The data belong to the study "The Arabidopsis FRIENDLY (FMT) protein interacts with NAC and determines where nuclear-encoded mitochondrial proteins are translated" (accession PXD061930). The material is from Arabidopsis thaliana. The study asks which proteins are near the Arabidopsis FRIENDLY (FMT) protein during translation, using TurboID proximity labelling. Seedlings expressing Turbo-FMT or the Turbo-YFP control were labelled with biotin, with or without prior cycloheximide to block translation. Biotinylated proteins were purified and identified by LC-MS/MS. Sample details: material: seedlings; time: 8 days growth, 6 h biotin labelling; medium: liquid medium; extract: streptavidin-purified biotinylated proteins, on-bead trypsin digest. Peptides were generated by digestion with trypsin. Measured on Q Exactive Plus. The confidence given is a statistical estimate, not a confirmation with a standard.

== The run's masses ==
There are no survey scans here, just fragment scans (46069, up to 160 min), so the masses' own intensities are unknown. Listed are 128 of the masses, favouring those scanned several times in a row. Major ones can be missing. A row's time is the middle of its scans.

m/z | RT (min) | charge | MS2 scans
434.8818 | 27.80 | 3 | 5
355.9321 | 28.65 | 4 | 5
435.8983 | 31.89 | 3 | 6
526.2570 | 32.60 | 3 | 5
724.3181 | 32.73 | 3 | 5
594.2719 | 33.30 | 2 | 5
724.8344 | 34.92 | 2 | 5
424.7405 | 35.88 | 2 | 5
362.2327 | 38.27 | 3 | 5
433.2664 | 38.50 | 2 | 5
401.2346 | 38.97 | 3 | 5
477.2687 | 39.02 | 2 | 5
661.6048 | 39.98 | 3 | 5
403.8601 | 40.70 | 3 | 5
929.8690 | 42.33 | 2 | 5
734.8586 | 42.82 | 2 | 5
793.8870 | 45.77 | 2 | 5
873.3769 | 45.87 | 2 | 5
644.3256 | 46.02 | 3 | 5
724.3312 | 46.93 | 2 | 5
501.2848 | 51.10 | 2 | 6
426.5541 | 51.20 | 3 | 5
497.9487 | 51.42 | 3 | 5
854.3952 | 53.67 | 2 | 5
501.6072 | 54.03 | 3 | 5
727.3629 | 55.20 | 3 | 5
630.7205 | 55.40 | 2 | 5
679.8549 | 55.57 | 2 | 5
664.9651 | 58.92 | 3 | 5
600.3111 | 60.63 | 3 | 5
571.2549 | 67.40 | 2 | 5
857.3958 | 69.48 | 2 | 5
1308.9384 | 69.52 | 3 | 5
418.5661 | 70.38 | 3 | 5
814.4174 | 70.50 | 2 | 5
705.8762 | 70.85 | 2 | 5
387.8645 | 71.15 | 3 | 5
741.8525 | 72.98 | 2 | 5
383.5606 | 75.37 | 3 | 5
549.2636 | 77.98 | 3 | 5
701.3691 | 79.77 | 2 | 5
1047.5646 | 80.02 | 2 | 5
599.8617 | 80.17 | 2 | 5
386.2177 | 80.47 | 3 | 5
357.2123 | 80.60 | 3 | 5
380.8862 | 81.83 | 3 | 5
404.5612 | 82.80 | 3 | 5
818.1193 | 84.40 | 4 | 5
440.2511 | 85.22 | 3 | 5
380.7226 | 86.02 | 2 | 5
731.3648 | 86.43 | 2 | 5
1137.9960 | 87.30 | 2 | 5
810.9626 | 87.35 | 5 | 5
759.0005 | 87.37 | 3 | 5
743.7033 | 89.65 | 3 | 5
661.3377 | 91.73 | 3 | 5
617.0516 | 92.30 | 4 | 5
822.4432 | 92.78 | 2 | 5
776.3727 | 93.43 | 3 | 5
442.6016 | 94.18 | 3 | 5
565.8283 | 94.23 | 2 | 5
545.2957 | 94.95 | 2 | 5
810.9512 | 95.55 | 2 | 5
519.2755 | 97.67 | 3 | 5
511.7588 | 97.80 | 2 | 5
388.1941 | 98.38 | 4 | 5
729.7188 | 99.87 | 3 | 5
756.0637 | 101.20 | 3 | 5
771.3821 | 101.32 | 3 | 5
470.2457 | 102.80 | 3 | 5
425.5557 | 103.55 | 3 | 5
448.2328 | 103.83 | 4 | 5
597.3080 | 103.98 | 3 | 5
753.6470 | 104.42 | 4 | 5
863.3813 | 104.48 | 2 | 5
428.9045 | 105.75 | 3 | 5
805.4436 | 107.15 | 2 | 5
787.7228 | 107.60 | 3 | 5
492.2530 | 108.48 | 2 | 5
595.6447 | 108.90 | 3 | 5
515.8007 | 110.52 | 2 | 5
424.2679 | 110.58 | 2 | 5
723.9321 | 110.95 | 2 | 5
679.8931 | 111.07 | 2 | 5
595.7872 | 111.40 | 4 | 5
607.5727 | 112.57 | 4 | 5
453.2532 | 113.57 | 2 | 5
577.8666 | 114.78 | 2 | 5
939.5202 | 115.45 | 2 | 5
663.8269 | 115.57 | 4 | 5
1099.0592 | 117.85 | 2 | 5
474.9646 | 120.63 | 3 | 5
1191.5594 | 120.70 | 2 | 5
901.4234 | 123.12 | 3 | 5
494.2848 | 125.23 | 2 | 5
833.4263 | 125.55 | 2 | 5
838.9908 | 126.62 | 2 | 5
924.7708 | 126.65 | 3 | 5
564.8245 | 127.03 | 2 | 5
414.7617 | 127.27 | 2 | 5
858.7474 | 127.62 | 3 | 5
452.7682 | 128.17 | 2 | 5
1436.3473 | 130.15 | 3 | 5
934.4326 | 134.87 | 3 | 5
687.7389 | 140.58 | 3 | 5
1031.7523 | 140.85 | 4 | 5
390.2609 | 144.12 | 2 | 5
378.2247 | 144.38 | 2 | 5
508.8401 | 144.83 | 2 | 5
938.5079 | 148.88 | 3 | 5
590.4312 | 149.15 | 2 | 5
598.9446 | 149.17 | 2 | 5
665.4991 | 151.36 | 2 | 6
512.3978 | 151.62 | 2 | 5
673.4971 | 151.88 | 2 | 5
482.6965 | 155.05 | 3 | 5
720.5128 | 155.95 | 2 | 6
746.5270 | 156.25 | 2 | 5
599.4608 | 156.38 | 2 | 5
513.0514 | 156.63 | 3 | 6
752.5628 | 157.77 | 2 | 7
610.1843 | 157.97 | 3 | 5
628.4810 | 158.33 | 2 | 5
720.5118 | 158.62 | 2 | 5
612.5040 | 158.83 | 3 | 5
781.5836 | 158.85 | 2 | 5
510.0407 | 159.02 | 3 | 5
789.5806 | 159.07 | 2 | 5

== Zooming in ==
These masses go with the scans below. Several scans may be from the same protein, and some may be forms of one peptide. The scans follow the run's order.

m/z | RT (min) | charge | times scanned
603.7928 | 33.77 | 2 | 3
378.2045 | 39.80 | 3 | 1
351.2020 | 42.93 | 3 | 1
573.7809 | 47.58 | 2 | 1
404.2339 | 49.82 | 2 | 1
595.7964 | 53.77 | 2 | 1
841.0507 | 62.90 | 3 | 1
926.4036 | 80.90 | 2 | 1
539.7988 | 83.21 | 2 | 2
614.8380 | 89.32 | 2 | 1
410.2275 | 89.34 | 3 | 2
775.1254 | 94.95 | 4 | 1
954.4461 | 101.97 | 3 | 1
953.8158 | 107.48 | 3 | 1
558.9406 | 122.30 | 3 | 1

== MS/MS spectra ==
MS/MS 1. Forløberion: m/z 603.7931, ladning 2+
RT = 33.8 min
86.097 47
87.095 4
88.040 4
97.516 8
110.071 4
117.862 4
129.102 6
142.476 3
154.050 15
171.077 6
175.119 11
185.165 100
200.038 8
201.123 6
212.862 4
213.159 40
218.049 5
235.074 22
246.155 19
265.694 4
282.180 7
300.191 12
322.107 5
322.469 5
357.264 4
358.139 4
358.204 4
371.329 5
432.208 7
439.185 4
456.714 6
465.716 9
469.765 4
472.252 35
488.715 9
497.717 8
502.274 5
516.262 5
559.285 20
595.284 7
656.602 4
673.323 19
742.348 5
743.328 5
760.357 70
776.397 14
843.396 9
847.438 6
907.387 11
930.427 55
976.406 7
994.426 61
Peak identities: [(175.119, "y1+ +R"), (246.155, "y2+ +A"), (472.252, "y4+ +PE"), (559.285, "y5+ +S"), (673.323, "y6+ +N"), (760.357, "y7+ +S"), (907.387, "y8+ +M(+15.99)"), (994.426, "y9+ +S"), (497.717, "y9++"), (213.159, "b2+ +VL"), (300.191, "b3+ +S"), (742.348, "y7-H2O+"), (743.328, "y7-NH3+"), (843.396, "y8-CH4SO+"), (930.427, "y9-CH4SO+"), (976.406, "y9-H2O+"), (465.716, "y9-CH4SO++"), (488.715, "y9-H2O++"), (282.180, "b3-H2O+"), (185.165, "a2+"), (595.284, "precursor-NH3++"), (201.123, "internal-LS"), (235.074, "internal-SM(+15.99)"), (322.107, "internal-SM(+15.99)S"), (86.097, "imm(L/I)")]
Rank 1: VLSM(+15.99)SNSPEAR (secure)

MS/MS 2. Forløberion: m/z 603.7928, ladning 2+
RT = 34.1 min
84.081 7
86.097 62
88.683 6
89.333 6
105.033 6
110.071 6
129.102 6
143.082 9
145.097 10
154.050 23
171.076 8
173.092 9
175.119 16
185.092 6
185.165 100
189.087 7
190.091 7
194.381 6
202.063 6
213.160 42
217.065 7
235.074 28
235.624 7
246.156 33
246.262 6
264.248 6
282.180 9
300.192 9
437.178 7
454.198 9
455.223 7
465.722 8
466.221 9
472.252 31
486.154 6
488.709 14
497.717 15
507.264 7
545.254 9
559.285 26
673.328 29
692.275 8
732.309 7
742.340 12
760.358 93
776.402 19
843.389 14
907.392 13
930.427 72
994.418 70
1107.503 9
The same precursor as scan 1 and at about the same time. Recurring here: that scan's y2+, y4+, y5+, y6+, y7+, y8+, y9+ and y9++.
Peak identities: [(175.119, "y1+ +R"), (246.156, "y2+ +A"), (472.252, "y4+ +PE"), (559.285, "y5+ +S"), (673.328, "y6+ +N"), (760.358, "y7+ +S"), (907.392, "y8+ +M(+15.99)"), (454.198, "y8++"), (994.418, "y9+ +S"), (497.717, "y9++"), (1107.503, "y10+ +L"), (213.160, "b2+ +VL"), (300.192, "b3+ +S"), (455.223, "y4-NH3+"), (930.427, "y9-CH4SO+"), (488.709, "y9-H2O++"), (545.254, "y10-H2O++"), (282.180, "b3-H2O+"), (185.165, "a2+"), (185.092, "internal-SP"), (217.065, "internal-SM(+15.99)-H2O"), (235.074, "internal-SM(+15.99)"), (86.097, "imm(L/I)")]
Rank 1: VLSM(+15.99)SNSPEAR (secure)

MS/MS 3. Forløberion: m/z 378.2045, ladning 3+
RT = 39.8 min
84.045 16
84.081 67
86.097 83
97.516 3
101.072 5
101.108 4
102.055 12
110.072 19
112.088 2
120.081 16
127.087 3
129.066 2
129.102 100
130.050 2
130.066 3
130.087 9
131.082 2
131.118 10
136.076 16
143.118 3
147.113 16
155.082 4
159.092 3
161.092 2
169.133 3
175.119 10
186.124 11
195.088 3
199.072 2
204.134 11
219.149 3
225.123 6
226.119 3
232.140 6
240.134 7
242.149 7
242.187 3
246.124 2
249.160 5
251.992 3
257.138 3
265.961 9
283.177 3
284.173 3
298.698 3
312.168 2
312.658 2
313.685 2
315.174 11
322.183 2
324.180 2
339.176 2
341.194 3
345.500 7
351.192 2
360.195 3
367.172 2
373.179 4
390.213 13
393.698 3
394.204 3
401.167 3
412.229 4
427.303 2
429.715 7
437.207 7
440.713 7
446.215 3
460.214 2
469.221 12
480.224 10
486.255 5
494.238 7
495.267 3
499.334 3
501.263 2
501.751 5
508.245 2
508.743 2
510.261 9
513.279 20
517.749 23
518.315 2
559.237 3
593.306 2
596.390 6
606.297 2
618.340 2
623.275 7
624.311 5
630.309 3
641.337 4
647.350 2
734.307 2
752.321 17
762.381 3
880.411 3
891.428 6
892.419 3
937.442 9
Peak identities: [(147.113, "y1+ +K"), (204.134, "y2+ +G"), (390.213, "y3+ +W"), (518.315, "y4+ +K"), (647.350, "y5+ +E"), (324.180, "y5++"), (762.381, "y6+ +D"), (891.428, "y7+ +E"), (446.215, "y7++"), (510.261, "y8++ +K"), (242.187, "b2+ +LK"), (486.255, "b4+ +ED"), (129.102, "y1-H2O+"), (130.087, "y1-NH3+"), (186.124, "y2-H2O+"), (315.174, "y5-H2O++"), (373.179, "y6-NH3++"), (437.207, "y7-H2O++"), (501.263, "y8-H2O++"), (501.751, "y8-NH3++"), (84.045, "imm(E-H2O)"), (84.081, "imm(K-NH3)"), (86.097, "imm(L/I)"), (101.108, "imm(K)"), (102.055, "imm(E)"), (159.092, "imm(W)")]
Rank 1: LKEDEKWGK (secure)
Likely co-fragmented peptide: VPGKEEDFGR, charge 3, m/z 378.52; its peaks: y1+ 175.119, y2+ 232.140, y4+ 494.238, y5+ 623.275, y6+ 752.321, y8+ 937.442

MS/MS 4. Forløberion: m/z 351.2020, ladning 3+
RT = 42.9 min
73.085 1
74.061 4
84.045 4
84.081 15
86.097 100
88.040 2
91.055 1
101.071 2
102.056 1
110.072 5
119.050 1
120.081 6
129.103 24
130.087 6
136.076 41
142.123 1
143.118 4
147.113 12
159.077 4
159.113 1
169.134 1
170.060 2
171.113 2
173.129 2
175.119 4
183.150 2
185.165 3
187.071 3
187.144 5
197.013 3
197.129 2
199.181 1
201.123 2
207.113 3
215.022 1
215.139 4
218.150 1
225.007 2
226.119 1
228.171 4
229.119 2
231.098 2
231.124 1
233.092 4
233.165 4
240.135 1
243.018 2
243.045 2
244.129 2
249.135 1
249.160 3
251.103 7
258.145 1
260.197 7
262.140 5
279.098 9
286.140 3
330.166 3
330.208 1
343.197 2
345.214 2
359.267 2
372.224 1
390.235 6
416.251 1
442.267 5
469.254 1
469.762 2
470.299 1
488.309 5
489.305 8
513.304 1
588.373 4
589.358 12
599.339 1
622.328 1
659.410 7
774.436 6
Peak identities: [(147.113, "y1+ +K"), (74.061, "y1++"), (262.140, "y2+ +D"), (390.235, "y3+ +K"), (489.305, "y4+ +V"), (588.373, "y5+ +V"), (659.410, "y6+ +A"), (330.208, "y6++"), (774.436, "y7+ +D"), (469.254, "y8++ +Y"), (129.103, "y1-H2O+"), (130.087, "y1-NH3+"), (244.129, "y2-H2O+"), (372.224, "y3-H2O+"), (249.160, "a2+"), (143.118, "internal-AV-CO"), (159.077, "internal-DA-CO"), (171.113, "internal-AV"), (187.071, "internal-DA"), (228.171, "internal-VK"), (251.103, "internal-YD-CO"), (279.098, "internal-YD"), (286.140, "internal-DAV"), (343.197, "internal-VKD"), (442.267, "internal-VVKD"), (84.081, "imm(K-NH3)"), (86.097, "imm(L/I)"), (88.040, "imm(D)"), (136.076, "imm(Y)")]
Rank 1: IYDAVVKDK picked at isotope +1 (secure)

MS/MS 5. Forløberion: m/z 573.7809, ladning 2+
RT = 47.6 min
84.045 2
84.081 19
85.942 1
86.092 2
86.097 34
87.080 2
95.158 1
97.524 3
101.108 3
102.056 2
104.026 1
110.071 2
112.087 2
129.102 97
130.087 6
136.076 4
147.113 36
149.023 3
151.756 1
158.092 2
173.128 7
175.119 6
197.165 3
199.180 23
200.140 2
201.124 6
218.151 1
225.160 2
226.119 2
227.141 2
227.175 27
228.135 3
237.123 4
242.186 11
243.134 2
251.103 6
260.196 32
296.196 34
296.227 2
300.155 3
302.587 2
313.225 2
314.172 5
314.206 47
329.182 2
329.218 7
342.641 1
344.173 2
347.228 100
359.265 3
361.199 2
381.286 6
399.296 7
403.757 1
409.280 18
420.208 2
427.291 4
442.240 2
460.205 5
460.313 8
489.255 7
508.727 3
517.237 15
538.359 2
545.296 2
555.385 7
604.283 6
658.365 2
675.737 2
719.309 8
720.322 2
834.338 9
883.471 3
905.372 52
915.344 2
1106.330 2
Peak identities: [(175.119, "y1+ +R"), (361.199, "y2+ +W"), (489.255, "y3+ +Q"), (604.283, "y4+ +D"), (719.309, "y5+ +D"), (834.338, "y6+ +D"), (905.372, "y7+ +A"), (517.237, "y8++ +K"), (242.186, "b2+ +LK"), (313.225, "b3+ +A"), (158.092, "y1-NH3+"), (344.173, "y2-NH3+"), (508.727, "y8-NH3++"), (225.160, "b2-NH3+"), (296.196, "b3-NH3+"), (84.045, "imm(Q-NH3)"), (84.081, "imm(K-NH3)"), (86.097, "imm(L/I)"), (101.108, "imm(K)"), (112.087, "imm(R-NH3)")]
Rank 1: LKADDDQWR (secure)

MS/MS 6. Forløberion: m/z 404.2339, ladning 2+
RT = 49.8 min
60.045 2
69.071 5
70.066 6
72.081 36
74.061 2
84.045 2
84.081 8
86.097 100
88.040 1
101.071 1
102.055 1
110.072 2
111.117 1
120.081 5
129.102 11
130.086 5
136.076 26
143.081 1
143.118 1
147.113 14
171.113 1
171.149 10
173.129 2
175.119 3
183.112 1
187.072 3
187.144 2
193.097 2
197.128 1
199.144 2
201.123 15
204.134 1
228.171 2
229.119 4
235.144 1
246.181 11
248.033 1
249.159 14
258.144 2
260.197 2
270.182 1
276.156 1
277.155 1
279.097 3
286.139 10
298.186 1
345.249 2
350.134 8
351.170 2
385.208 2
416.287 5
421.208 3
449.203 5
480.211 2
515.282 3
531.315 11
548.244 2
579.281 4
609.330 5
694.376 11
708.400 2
Peak identities: [(147.113, "y1+ +K"), (246.181, "y2+ +V"), (345.249, "y3+ +V"), (416.287, "y4+ +A"), (531.315, "y5+ +D"), (694.376, "y6+ +Y"), (277.155, "b2+ +IY"), (129.102, "y1-H2O+"), (130.086, "y1-NH3+"), (228.171, "y2-H2O+"), (249.159, "a2+"), (143.118, "internal-AV-CO"), (171.113, "internal-AV"), (171.149, "internal-VV-CO"), (187.072, "internal-DA"), (199.144, "internal-VV"), (270.182, "internal-AVV"), (279.097, "internal-YD"), (286.139, "internal-DAV"), (350.134, "internal-YDA"), (385.208, "internal-DAVV"), (449.203, "internal-YDAV"), (72.081, "imm(V)"), (84.081, "imm(K-NH3)"), (86.097, "imm(L/I)"), (88.040, "imm(D)"), (136.076, "imm(Y)")]
Rank 1: IYDAVVK (secure)

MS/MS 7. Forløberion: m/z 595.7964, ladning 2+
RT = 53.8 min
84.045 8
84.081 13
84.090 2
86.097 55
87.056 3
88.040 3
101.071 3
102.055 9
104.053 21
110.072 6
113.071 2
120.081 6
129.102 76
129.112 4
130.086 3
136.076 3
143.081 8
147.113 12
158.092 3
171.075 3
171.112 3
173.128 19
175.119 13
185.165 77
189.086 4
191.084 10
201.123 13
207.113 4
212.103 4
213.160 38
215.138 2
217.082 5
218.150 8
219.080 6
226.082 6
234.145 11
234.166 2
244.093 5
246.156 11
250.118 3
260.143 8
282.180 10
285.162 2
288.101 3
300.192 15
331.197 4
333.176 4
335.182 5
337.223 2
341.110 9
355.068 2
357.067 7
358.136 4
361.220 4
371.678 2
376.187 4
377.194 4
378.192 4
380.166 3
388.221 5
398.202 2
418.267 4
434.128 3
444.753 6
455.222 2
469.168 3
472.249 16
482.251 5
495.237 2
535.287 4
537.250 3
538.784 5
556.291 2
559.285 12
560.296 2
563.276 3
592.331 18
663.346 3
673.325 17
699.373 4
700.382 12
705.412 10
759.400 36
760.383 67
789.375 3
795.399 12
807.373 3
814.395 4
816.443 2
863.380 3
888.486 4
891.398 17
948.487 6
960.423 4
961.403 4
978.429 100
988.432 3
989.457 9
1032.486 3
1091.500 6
Against scan 2, this peptide measures about 15.99 Da lighter. Shared peaks include that scan's b2+, b3+, y1+, y2+, y4+, y5+ and y6+. Shifted by that mass: scan 2's y8+ to 891.398, y9+ to 978.429.
Peak identities: [(175.119, "y1+ +R"), (246.156, "y2+ +A"), (472.249, "y4+ +PE"), (559.285, "y5+ +S"), (673.325, "y6+ +N"), (891.398, "y8+ +MS"), (978.429, "y9+ +S"), (213.160, "b2+ +VL"), (300.192, "b3+ +S"), (158.092, "y1-NH3+"), (455.222, "y4-NH3+"), (371.678, "y7-H2O++"), (960.423, "y9-H2O+"), (961.403, "y9-NH3+"), (537.250, "y10-H2O++"), (282.180, "b3-H2O+"), (185.165, "a2+"), (173.128, "internal-LS-CO"), (191.084, "internal-SM-CO"), (201.123, "internal-LS"), (219.080, "internal-SM"), (84.045, "imm(E-H2O)"), (86.097, "imm(L/I)"), (87.056, "imm(N)"), (102.055, "imm(E)"), (104.053, "imm(M)"), (129.112, "imm(R)")]
Rank 1: VLSMSNSPEAR (secure)

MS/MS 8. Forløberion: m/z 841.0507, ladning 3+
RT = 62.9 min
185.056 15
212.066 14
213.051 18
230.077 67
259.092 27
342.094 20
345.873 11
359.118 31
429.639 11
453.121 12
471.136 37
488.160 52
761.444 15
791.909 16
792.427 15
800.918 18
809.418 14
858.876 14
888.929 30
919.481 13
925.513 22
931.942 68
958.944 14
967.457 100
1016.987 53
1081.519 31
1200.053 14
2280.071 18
Peak identities: [(919.481, "y7+"), (931.942, "y16++"), (967.457, "y17++ +A"), (1016.987, "y18++ +V"), (1081.519, "y19++ +E"), (230.077, "b2+ +DN"), (359.118, "b3+ +E"), (488.160, "b4+ +E"), (958.944, "y17-NH3++"), (212.066, "b2-H2O+"), (213.051, "b2-NH3+"), (342.094, "b3-NH3+"), (471.136, "b4-NH3+"), (259.092, "internal-EE")]
Rank 1: DNEEVASNQEAGEIDRETEKEK picked at isotope +1 (probable)

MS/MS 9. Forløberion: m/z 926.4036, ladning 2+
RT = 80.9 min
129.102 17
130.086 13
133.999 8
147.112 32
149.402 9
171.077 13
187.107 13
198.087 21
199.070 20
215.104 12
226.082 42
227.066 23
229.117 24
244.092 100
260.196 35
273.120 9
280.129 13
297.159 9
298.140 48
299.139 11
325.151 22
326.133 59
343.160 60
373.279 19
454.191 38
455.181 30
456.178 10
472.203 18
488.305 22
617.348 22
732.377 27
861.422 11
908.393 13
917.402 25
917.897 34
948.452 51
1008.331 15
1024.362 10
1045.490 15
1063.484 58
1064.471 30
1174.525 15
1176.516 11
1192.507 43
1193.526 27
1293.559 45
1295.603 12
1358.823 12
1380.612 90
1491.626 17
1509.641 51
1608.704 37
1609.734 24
Peak identities: [(147.112, "y1+ +K"), (260.196, "y2+ +L"), (373.279, "y3+ +I"), (488.305, "y4+ +D"), (617.348, "y5+ +E"), (732.377, "y6+ +D"), (861.422, "y7+ +E"), (948.452, "y8+ +S"), (1063.484, "y9+ +D"), (1192.507, "y10+ +E"), (1293.559, "y11+ +T"), (1380.612, "y12+ +S"), (1509.641, "y13+ +E"), (1608.704, "y14+ +V"), (244.092, "b2+ +QD"), (343.160, "b3+ +V"), (472.203, "b4+ +E"), (129.102, "y1-H2O+"), (130.086, "y1-NH3+"), (1491.626, "y13-H2O+"), (226.082, "b2-H2O+"), (227.066, "b2-NH3+"), (325.151, "b3-H2O+"), (326.133, "b3-NH3+"), (454.191, "b4-H2O+"), (455.181, "b4-NH3+"), (917.402, "precursor-H2O++"), (917.897, "precursor-NH3++"), (187.107, "internal-DV-CO"), (215.104, "internal-DV"), (229.117, "internal-VE")]
Rank 1: QDVESTEDSEDEDILK (secure)

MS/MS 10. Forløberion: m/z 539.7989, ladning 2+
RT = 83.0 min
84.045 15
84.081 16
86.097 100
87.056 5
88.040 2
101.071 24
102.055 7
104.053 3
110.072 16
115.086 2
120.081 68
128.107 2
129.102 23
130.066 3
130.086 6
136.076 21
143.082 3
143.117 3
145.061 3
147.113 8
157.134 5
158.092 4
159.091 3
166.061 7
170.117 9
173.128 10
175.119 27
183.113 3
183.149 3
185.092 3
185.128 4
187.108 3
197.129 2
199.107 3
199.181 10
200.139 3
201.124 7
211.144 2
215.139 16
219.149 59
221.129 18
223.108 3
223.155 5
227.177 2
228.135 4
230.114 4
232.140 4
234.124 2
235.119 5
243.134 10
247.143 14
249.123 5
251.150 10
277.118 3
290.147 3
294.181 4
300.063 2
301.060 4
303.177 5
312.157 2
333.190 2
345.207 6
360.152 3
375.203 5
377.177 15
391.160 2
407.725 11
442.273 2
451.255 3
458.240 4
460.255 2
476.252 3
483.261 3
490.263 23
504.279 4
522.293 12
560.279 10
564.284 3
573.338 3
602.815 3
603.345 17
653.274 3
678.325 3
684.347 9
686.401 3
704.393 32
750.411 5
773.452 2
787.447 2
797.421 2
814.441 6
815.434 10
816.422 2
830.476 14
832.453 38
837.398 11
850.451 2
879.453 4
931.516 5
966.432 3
Peak identities: [(175.119, "y1+ +R"), (290.147, "y2+ +D"), (377.177, "y3+ +S"), (490.263, "y4+ +L"), (603.345, "y5+ +L"), (704.393, "y6+ +T"), (832.453, "y7+ +Q"), (931.516, "y8+ +V"), (247.143, "b2+ +FV"), (375.203, "b3+ +Q"), (476.252, "b4+ +T"), (158.092, "y1-NH3+"), (360.152, "y3-NH3+"), (814.441, "y7-H2O+"), (815.434, "y7-NH3+"), (407.725, "y7-H2O++"), (458.240, "b4-H2O+"), (219.149, "a2+"), (173.128, "internal-LS-CO"), (183.113, "internal-LS-H2O"), (197.129, "internal-TL-H2O"), (199.181, "internal-LL-CO"), (200.139, "internal-VQ-CO"), (201.124, "internal-LS"), (215.139, "internal-TL"), (227.177, "internal-LL"), (228.135, "internal-VQ"), (230.114, "internal-QT"), (84.045, "imm(Q-NH3)"), (86.097, "imm(L/I)"), (88.040, "imm(D)"), (101.071, "imm(Q)"), (120.081, "imm(F)")]
Rank 1: FVQTLLSDR (secure)

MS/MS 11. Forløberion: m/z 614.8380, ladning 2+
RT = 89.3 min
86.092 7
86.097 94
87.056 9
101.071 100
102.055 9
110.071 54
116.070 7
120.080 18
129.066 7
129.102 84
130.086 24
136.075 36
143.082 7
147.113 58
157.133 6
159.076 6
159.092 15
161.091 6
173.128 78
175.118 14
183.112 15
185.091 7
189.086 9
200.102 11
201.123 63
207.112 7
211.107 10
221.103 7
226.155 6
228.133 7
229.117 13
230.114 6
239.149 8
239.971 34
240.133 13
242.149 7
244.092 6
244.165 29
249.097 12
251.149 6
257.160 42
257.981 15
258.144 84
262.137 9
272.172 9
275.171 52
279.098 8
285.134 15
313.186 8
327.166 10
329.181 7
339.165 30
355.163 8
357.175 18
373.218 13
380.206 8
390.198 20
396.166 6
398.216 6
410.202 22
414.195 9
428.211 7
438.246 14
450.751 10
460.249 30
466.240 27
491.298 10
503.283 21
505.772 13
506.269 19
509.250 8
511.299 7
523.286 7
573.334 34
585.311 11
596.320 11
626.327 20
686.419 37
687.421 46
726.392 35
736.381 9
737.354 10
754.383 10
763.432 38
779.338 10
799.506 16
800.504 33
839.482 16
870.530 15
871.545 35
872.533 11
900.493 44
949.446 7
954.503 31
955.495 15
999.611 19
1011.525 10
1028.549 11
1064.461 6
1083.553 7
Peak identities: [(147.113, "y1+ +K"), (275.171, "y2+ +Q"), (390.198, "y3+ +D"), (503.283, "y4+ +L"), (763.432, "y6+ +FL"), (900.493, "y7+ +H"), (450.751, "y7++"), (1028.549, "y8+ +Q"), (201.123, "b2+ +SL"), (329.181, "b3+ +Q"), (466.240, "b4+ +H"), (726.392, "b6+ +FL"), (839.482, "b7+ +L"), (954.503, "b8+ +D"), (129.102, "y1-H2O+"), (130.086, "y1-NH3+"), (257.160, "y2-H2O+"), (258.144, "y2-NH3+"), (373.218, "y6-H2O++"), (1011.525, "y8-NH3+"), (505.772, "y8-H2O++"), (506.269, "y8-NH3++"), (183.112, "b2-H2O+"), (173.128, "a2+"), (438.246, "a4+"), (242.149, "internal-LQ"), (244.092, "internal-DQ"), (285.134, "internal-HF"), (398.216, "internal-HFL"), (511.299, "internal-HFLL"), (86.097, "imm(L/I)"), (101.071, "imm(Q)"), (110.071, "imm(H)"), (120.080, "imm(F)")]
Rank 1: SLQHFLLDQK (secure)
Likely co-fragmented peptide: EVQALILSPTR, charge 2, m/z 613.86; its peaks: y1+ 175.118, b2+ 229.117, b3+ 357.175, b4+ 428.211, y4+ 460.249, y5+ 573.334, y6+ 686.419, y7+ 799.506

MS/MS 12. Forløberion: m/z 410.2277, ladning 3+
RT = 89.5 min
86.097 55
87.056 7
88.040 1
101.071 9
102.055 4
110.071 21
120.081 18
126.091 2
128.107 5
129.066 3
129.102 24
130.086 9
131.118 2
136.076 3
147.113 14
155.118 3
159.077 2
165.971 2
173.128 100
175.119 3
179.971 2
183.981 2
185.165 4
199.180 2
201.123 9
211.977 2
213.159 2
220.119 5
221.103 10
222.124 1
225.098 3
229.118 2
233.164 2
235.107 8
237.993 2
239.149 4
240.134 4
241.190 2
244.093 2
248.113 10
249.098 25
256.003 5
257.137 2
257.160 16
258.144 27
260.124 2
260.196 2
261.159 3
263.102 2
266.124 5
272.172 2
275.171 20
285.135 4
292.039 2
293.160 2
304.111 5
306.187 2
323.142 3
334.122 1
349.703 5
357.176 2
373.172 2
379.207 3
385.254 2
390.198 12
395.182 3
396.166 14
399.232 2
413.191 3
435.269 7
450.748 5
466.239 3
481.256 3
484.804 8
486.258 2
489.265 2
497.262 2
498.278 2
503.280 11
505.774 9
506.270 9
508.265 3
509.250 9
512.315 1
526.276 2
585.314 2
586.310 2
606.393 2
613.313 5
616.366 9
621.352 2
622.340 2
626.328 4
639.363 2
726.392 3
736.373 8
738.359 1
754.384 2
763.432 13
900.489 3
Same neutral mass as scan 11, in a different charge state and at about the same time. The peaks in common include scan 11's b6+, y1+, y2+, y3+, y4+, y6+, y7+ and y7++.
Peak identities: [(147.113, "y1+ +K"), (275.171, "y2+ +Q"), (390.198, "y3+ +D"), (503.280, "y4+ +L"), (616.366, "y5+ +L"), (763.432, "y6+ +F"), (900.489, "y7+ +H"), (450.748, "y7++"), (201.123, "b2+ +SL"), (466.239, "b4+ +QH"), (613.313, "b5+ +F"), (726.392, "b6+ +L"), (129.102, "y1-H2O+"), (130.086, "y1-NH3+"), (257.160, "y2-H2O+"), (258.144, "y2-NH3+"), (373.172, "y3-NH3+"), (486.258, "y4-NH3+"), (505.774, "y8-H2O++"), (506.270, "y8-NH3++"), (173.128, "a2+"), (585.314, "a5+"), (229.118, "internal-LD"), (233.164, "internal-FL-CO"), (244.093, "internal-DQ"), (257.137, "internal-HF-CO"), (261.159, "internal-FL"), (266.124, "internal-QH"), (285.135, "internal-HF"), (357.176, "internal-LDQ"), (379.207, "internal-LQH"), (413.191, "internal-QHF"), (526.276, "internal-LQHF"), (86.097, "imm(L/I)"), (88.040, "imm(D)"), (101.071, "imm(Q)"), (110.071, "imm(H)"), (120.081, "imm(F)")]
Rank 1: SLQHFLLDQK (secure)

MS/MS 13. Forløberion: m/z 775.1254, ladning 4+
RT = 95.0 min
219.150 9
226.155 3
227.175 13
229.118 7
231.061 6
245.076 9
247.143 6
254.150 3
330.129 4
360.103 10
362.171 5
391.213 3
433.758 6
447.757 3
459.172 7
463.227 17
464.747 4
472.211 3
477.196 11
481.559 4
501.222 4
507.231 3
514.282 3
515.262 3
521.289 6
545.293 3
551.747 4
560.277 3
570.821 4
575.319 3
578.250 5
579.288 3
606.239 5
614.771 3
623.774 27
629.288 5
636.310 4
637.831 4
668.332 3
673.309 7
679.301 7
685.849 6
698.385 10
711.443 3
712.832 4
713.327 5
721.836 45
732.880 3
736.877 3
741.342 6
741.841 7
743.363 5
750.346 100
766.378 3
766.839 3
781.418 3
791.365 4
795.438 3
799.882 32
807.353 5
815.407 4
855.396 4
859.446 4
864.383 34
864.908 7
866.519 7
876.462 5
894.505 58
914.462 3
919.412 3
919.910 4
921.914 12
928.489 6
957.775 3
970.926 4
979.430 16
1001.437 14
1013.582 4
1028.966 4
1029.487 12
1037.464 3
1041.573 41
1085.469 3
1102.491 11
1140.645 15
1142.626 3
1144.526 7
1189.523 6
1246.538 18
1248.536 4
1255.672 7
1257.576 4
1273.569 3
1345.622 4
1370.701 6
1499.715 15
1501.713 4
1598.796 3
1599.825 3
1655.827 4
Peak identities: [(463.227, "y4+"), (578.250, "y5+ +D"), (679.301, "y6+ +T"), (807.353, "y7+ +Q"), (864.383, "y8+ +G"), (1001.437, "y9+ +H"), (501.222, "y9++"), (1102.491, "y10+ +T"), (551.747, "y10++"), (1189.523, "y11+ +S"), (1246.538, "y12+ +G"), (623.774, "y12++"), (1345.622, "y13+ +V"), (673.309, "y13++"), (721.836, "y14++ +P"), (481.559, "y14+++"), (750.346, "y15++ +G"), (799.882, "y16++ +V"), (921.914, "y18++ +DE"), (979.430, "y19++ +D"), (1028.966, "y20++ +V"), (957.775, "y27+++"), (227.175, "b2+ +LL"), (698.385, "b6+"), (795.438, "b7+ +P"), (894.505, "b8+ +V"), (447.757, "b8++"), (1041.573, "b9+ +F"), (521.289, "b9++"), (1140.645, "b10+ +V"), (570.821, "b10++"), (1255.672, "b11+ +D"), (1370.701, "b12+ +D"), (685.849, "b12++"), (1598.796, "b14+ +EV"), (1655.827, "b15+ +G"), (1085.469, "y10-NH3+"), (614.771, "y12-H2O++"), (712.832, "y14-H2O++"), (713.327, "y14-NH3++"), (741.342, "y15-H2O++"), (741.841, "y15-NH3++"), (791.365, "y16-NH3++"), (855.396, "y17-H2O++"), (970.926, "y19-NH3++"), (1013.582, "a9+"), (219.150, "internal-VF-CO"), (229.118, "internal-EV"), (231.061, "internal-DD"), (245.076, "internal-DE"), (247.143, "internal-VF"), (254.150, "internal-VGP"), (330.129, "internal-VDD"), (360.103, "internal-DDE"), (362.171, "internal-FVD"), (459.172, "internal-VDDE"), (477.196, "internal-FVDD"), (579.288, "internal-PVGSTH")]
Rank 1: LLAERDPVFVDDEVGPVGSTHGQTDSSNR (secure)

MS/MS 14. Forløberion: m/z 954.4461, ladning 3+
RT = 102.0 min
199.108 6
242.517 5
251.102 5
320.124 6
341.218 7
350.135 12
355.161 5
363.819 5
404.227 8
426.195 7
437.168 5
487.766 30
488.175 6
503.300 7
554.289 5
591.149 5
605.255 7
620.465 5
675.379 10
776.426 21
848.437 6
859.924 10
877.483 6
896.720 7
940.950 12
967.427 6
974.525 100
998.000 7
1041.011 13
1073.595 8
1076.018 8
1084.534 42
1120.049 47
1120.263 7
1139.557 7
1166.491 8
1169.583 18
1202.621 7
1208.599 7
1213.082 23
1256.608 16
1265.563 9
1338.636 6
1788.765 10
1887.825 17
Peak identities: [(404.227, "y4+"), (503.300, "y5+ +V"), (675.379, "y7+ +TA"), (776.426, "y8+ +T"), (877.483, "y9+ +T"), (974.525, "y10+ +P"), (487.766, "y10++"), (1073.595, "y11+ +V"), (1202.621, "y12+ +E"), (940.950, "y17++"), (1041.011, "y19++ +SI"), (1084.534, "y20++ +S"), (1120.049, "y21++ +A"), (1169.583, "y22++ +V"), (1213.082, "y23++ +S"), (1256.608, "y24++ +S"), (350.135, "b3+ +GEY"), (437.168, "b4+ +S"), (1788.765, "b16+"), (1887.825, "b17+ +V"), (1076.018, "y20-NH3++"), (605.255, "b6-H2O+"), (199.108, "internal-PT"), (251.102, "internal-YS")]
Rank 1: GEYSSVASSIYERDDEVPTTTAVAASR (probable)

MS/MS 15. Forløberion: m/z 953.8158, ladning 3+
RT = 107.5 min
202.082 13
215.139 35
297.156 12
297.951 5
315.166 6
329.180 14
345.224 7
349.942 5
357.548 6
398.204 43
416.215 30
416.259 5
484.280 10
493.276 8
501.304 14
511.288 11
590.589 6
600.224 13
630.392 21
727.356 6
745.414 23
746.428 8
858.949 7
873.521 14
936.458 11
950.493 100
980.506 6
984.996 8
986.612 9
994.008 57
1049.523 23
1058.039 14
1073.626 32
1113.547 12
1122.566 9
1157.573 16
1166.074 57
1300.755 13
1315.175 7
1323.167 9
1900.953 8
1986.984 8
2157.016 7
Peak identities: [(345.224, "y3+ +AVR"), (416.259, "y4+ +A"), (630.392, "y6+ +TL"), (745.414, "y7+ +D"), (873.521, "y8+ +K"), (986.612, "y9+ +L"), (1073.626, "y10+ +S"), (1300.755, "y12+ +QV"), (950.493, "y18++"), (1986.984, "y19+ +S"), (994.008, "y19++"), (1058.039, "y20++ +Q"), (1122.566, "y21++ +E"), (1323.167, "y25++"), (215.139, "b2+ +TL"), (329.180, "b3+ +N"), (416.215, "b4+ +S"), (1166.074, "b22++"), (984.996, "y19-H2O++"), (1049.523, "y20-NH3++"), (1113.547, "y21-H2O++"), (1157.573, "y22-NH3++"), (398.204, "b4-H2O+"), (511.288, "b5-H2O+"), (727.356, "b7-H2O+"), (202.082, "internal-NS"), (297.156, "internal-LNS-H2O"), (315.166, "internal-LNS"), (600.224, "internal-PSGNED")]
Rank 1: TLNSISEQSPSGNEDQVSLKDTLAAVR (secure)

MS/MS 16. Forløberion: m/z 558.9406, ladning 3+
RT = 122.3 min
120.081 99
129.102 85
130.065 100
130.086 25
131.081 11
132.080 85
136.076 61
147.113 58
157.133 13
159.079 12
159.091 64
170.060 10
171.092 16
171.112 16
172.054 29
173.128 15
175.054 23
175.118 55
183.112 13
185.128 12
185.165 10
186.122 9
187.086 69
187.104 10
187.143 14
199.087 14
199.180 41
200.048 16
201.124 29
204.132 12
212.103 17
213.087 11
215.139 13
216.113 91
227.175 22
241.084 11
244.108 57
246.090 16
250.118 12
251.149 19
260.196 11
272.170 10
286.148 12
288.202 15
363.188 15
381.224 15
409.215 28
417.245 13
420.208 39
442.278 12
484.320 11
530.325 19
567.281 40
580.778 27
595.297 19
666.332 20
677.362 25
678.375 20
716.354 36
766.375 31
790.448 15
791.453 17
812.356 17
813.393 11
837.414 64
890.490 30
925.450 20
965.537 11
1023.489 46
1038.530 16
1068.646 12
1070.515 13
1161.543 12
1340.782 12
Peak identities: [(147.113, "y1+ +K"), (363.188, "y3+ +SE"), (420.208, "y4+ +G"), (567.281, "y5+ +F"), (766.375, "y7+ +AQ"), (837.414, "y8+ +A"), (1023.489, "y9+ +W"), (580.778, "y10++ +H"), (716.354, "y13++ +SAL"), (244.108, "b2+ +GW"), (129.102, "y1-H2O+"), (130.086, "y1-NH3+"), (216.113, "a2+"), (120.081, "imm(F)"), (159.091, "imm(W)")]
Rank 1: GWSALHWAAQFGSEK (secure)

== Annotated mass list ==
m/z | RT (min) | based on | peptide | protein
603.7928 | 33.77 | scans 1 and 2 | VLSM(+15.99)SNSPEAR | CAMTA4
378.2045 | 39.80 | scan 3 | LKEDEKWGK | At5g45490
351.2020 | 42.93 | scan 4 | IYDAVVKDK picked at isotope +1 | At5g45490
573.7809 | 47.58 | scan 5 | LKADDDQWR | CAMTA4
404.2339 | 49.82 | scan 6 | IYDAVVK | At5g45490
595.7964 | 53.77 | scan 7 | VLSMSNSPEAR | CAMTA4
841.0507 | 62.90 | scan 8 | DNEEVASNQEAGEIDRETEKEK picked at isotope +1 | At5g45490
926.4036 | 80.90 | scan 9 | QDVESTEDSEDEDILK | CAMTA4
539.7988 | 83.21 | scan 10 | FVQTLLSDR | CAMTA4
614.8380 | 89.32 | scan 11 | SLQHFLLDQK | At5g45490 (or a close relative)
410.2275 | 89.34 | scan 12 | SLQHFLLDQK | At5g45490 (or a close relative)
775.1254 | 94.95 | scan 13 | LLAERDPVFVDDEVGPVGSTHGQTDSSNR | At5g45490
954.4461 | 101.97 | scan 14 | GEYSSVASSIYERDDEVPTTTAVAASR | SEC8
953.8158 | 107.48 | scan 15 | TLNSISEQSPSGNEDQVSLKDTLAAVR | CAMTA4
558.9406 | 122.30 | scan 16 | GWSALHWAAQFGSEK | CAMTA4

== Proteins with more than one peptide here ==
- Scans 1, 2, 5, 7, 9, 10, 15 and 16: 6 peptides of Calmodulin-binding transcription activator 4 (CAMTA4, Q9FYG2). These scans cover residues 562-570, 589-597, 681-695, 770-796, 927-942 and 960-970 of its 1016 residues.
- Scans 3, 4, 6, 8, 11, 12 and 13: 6 peptides of Probable disease resistance protein At5g45490 (At5g45490, Q9FHI7). These scans cover residues 70-79, 165-186, 225-233, 282-290 and 318-346 of its 354 residues. 1 of the peptides could also come from a close relative.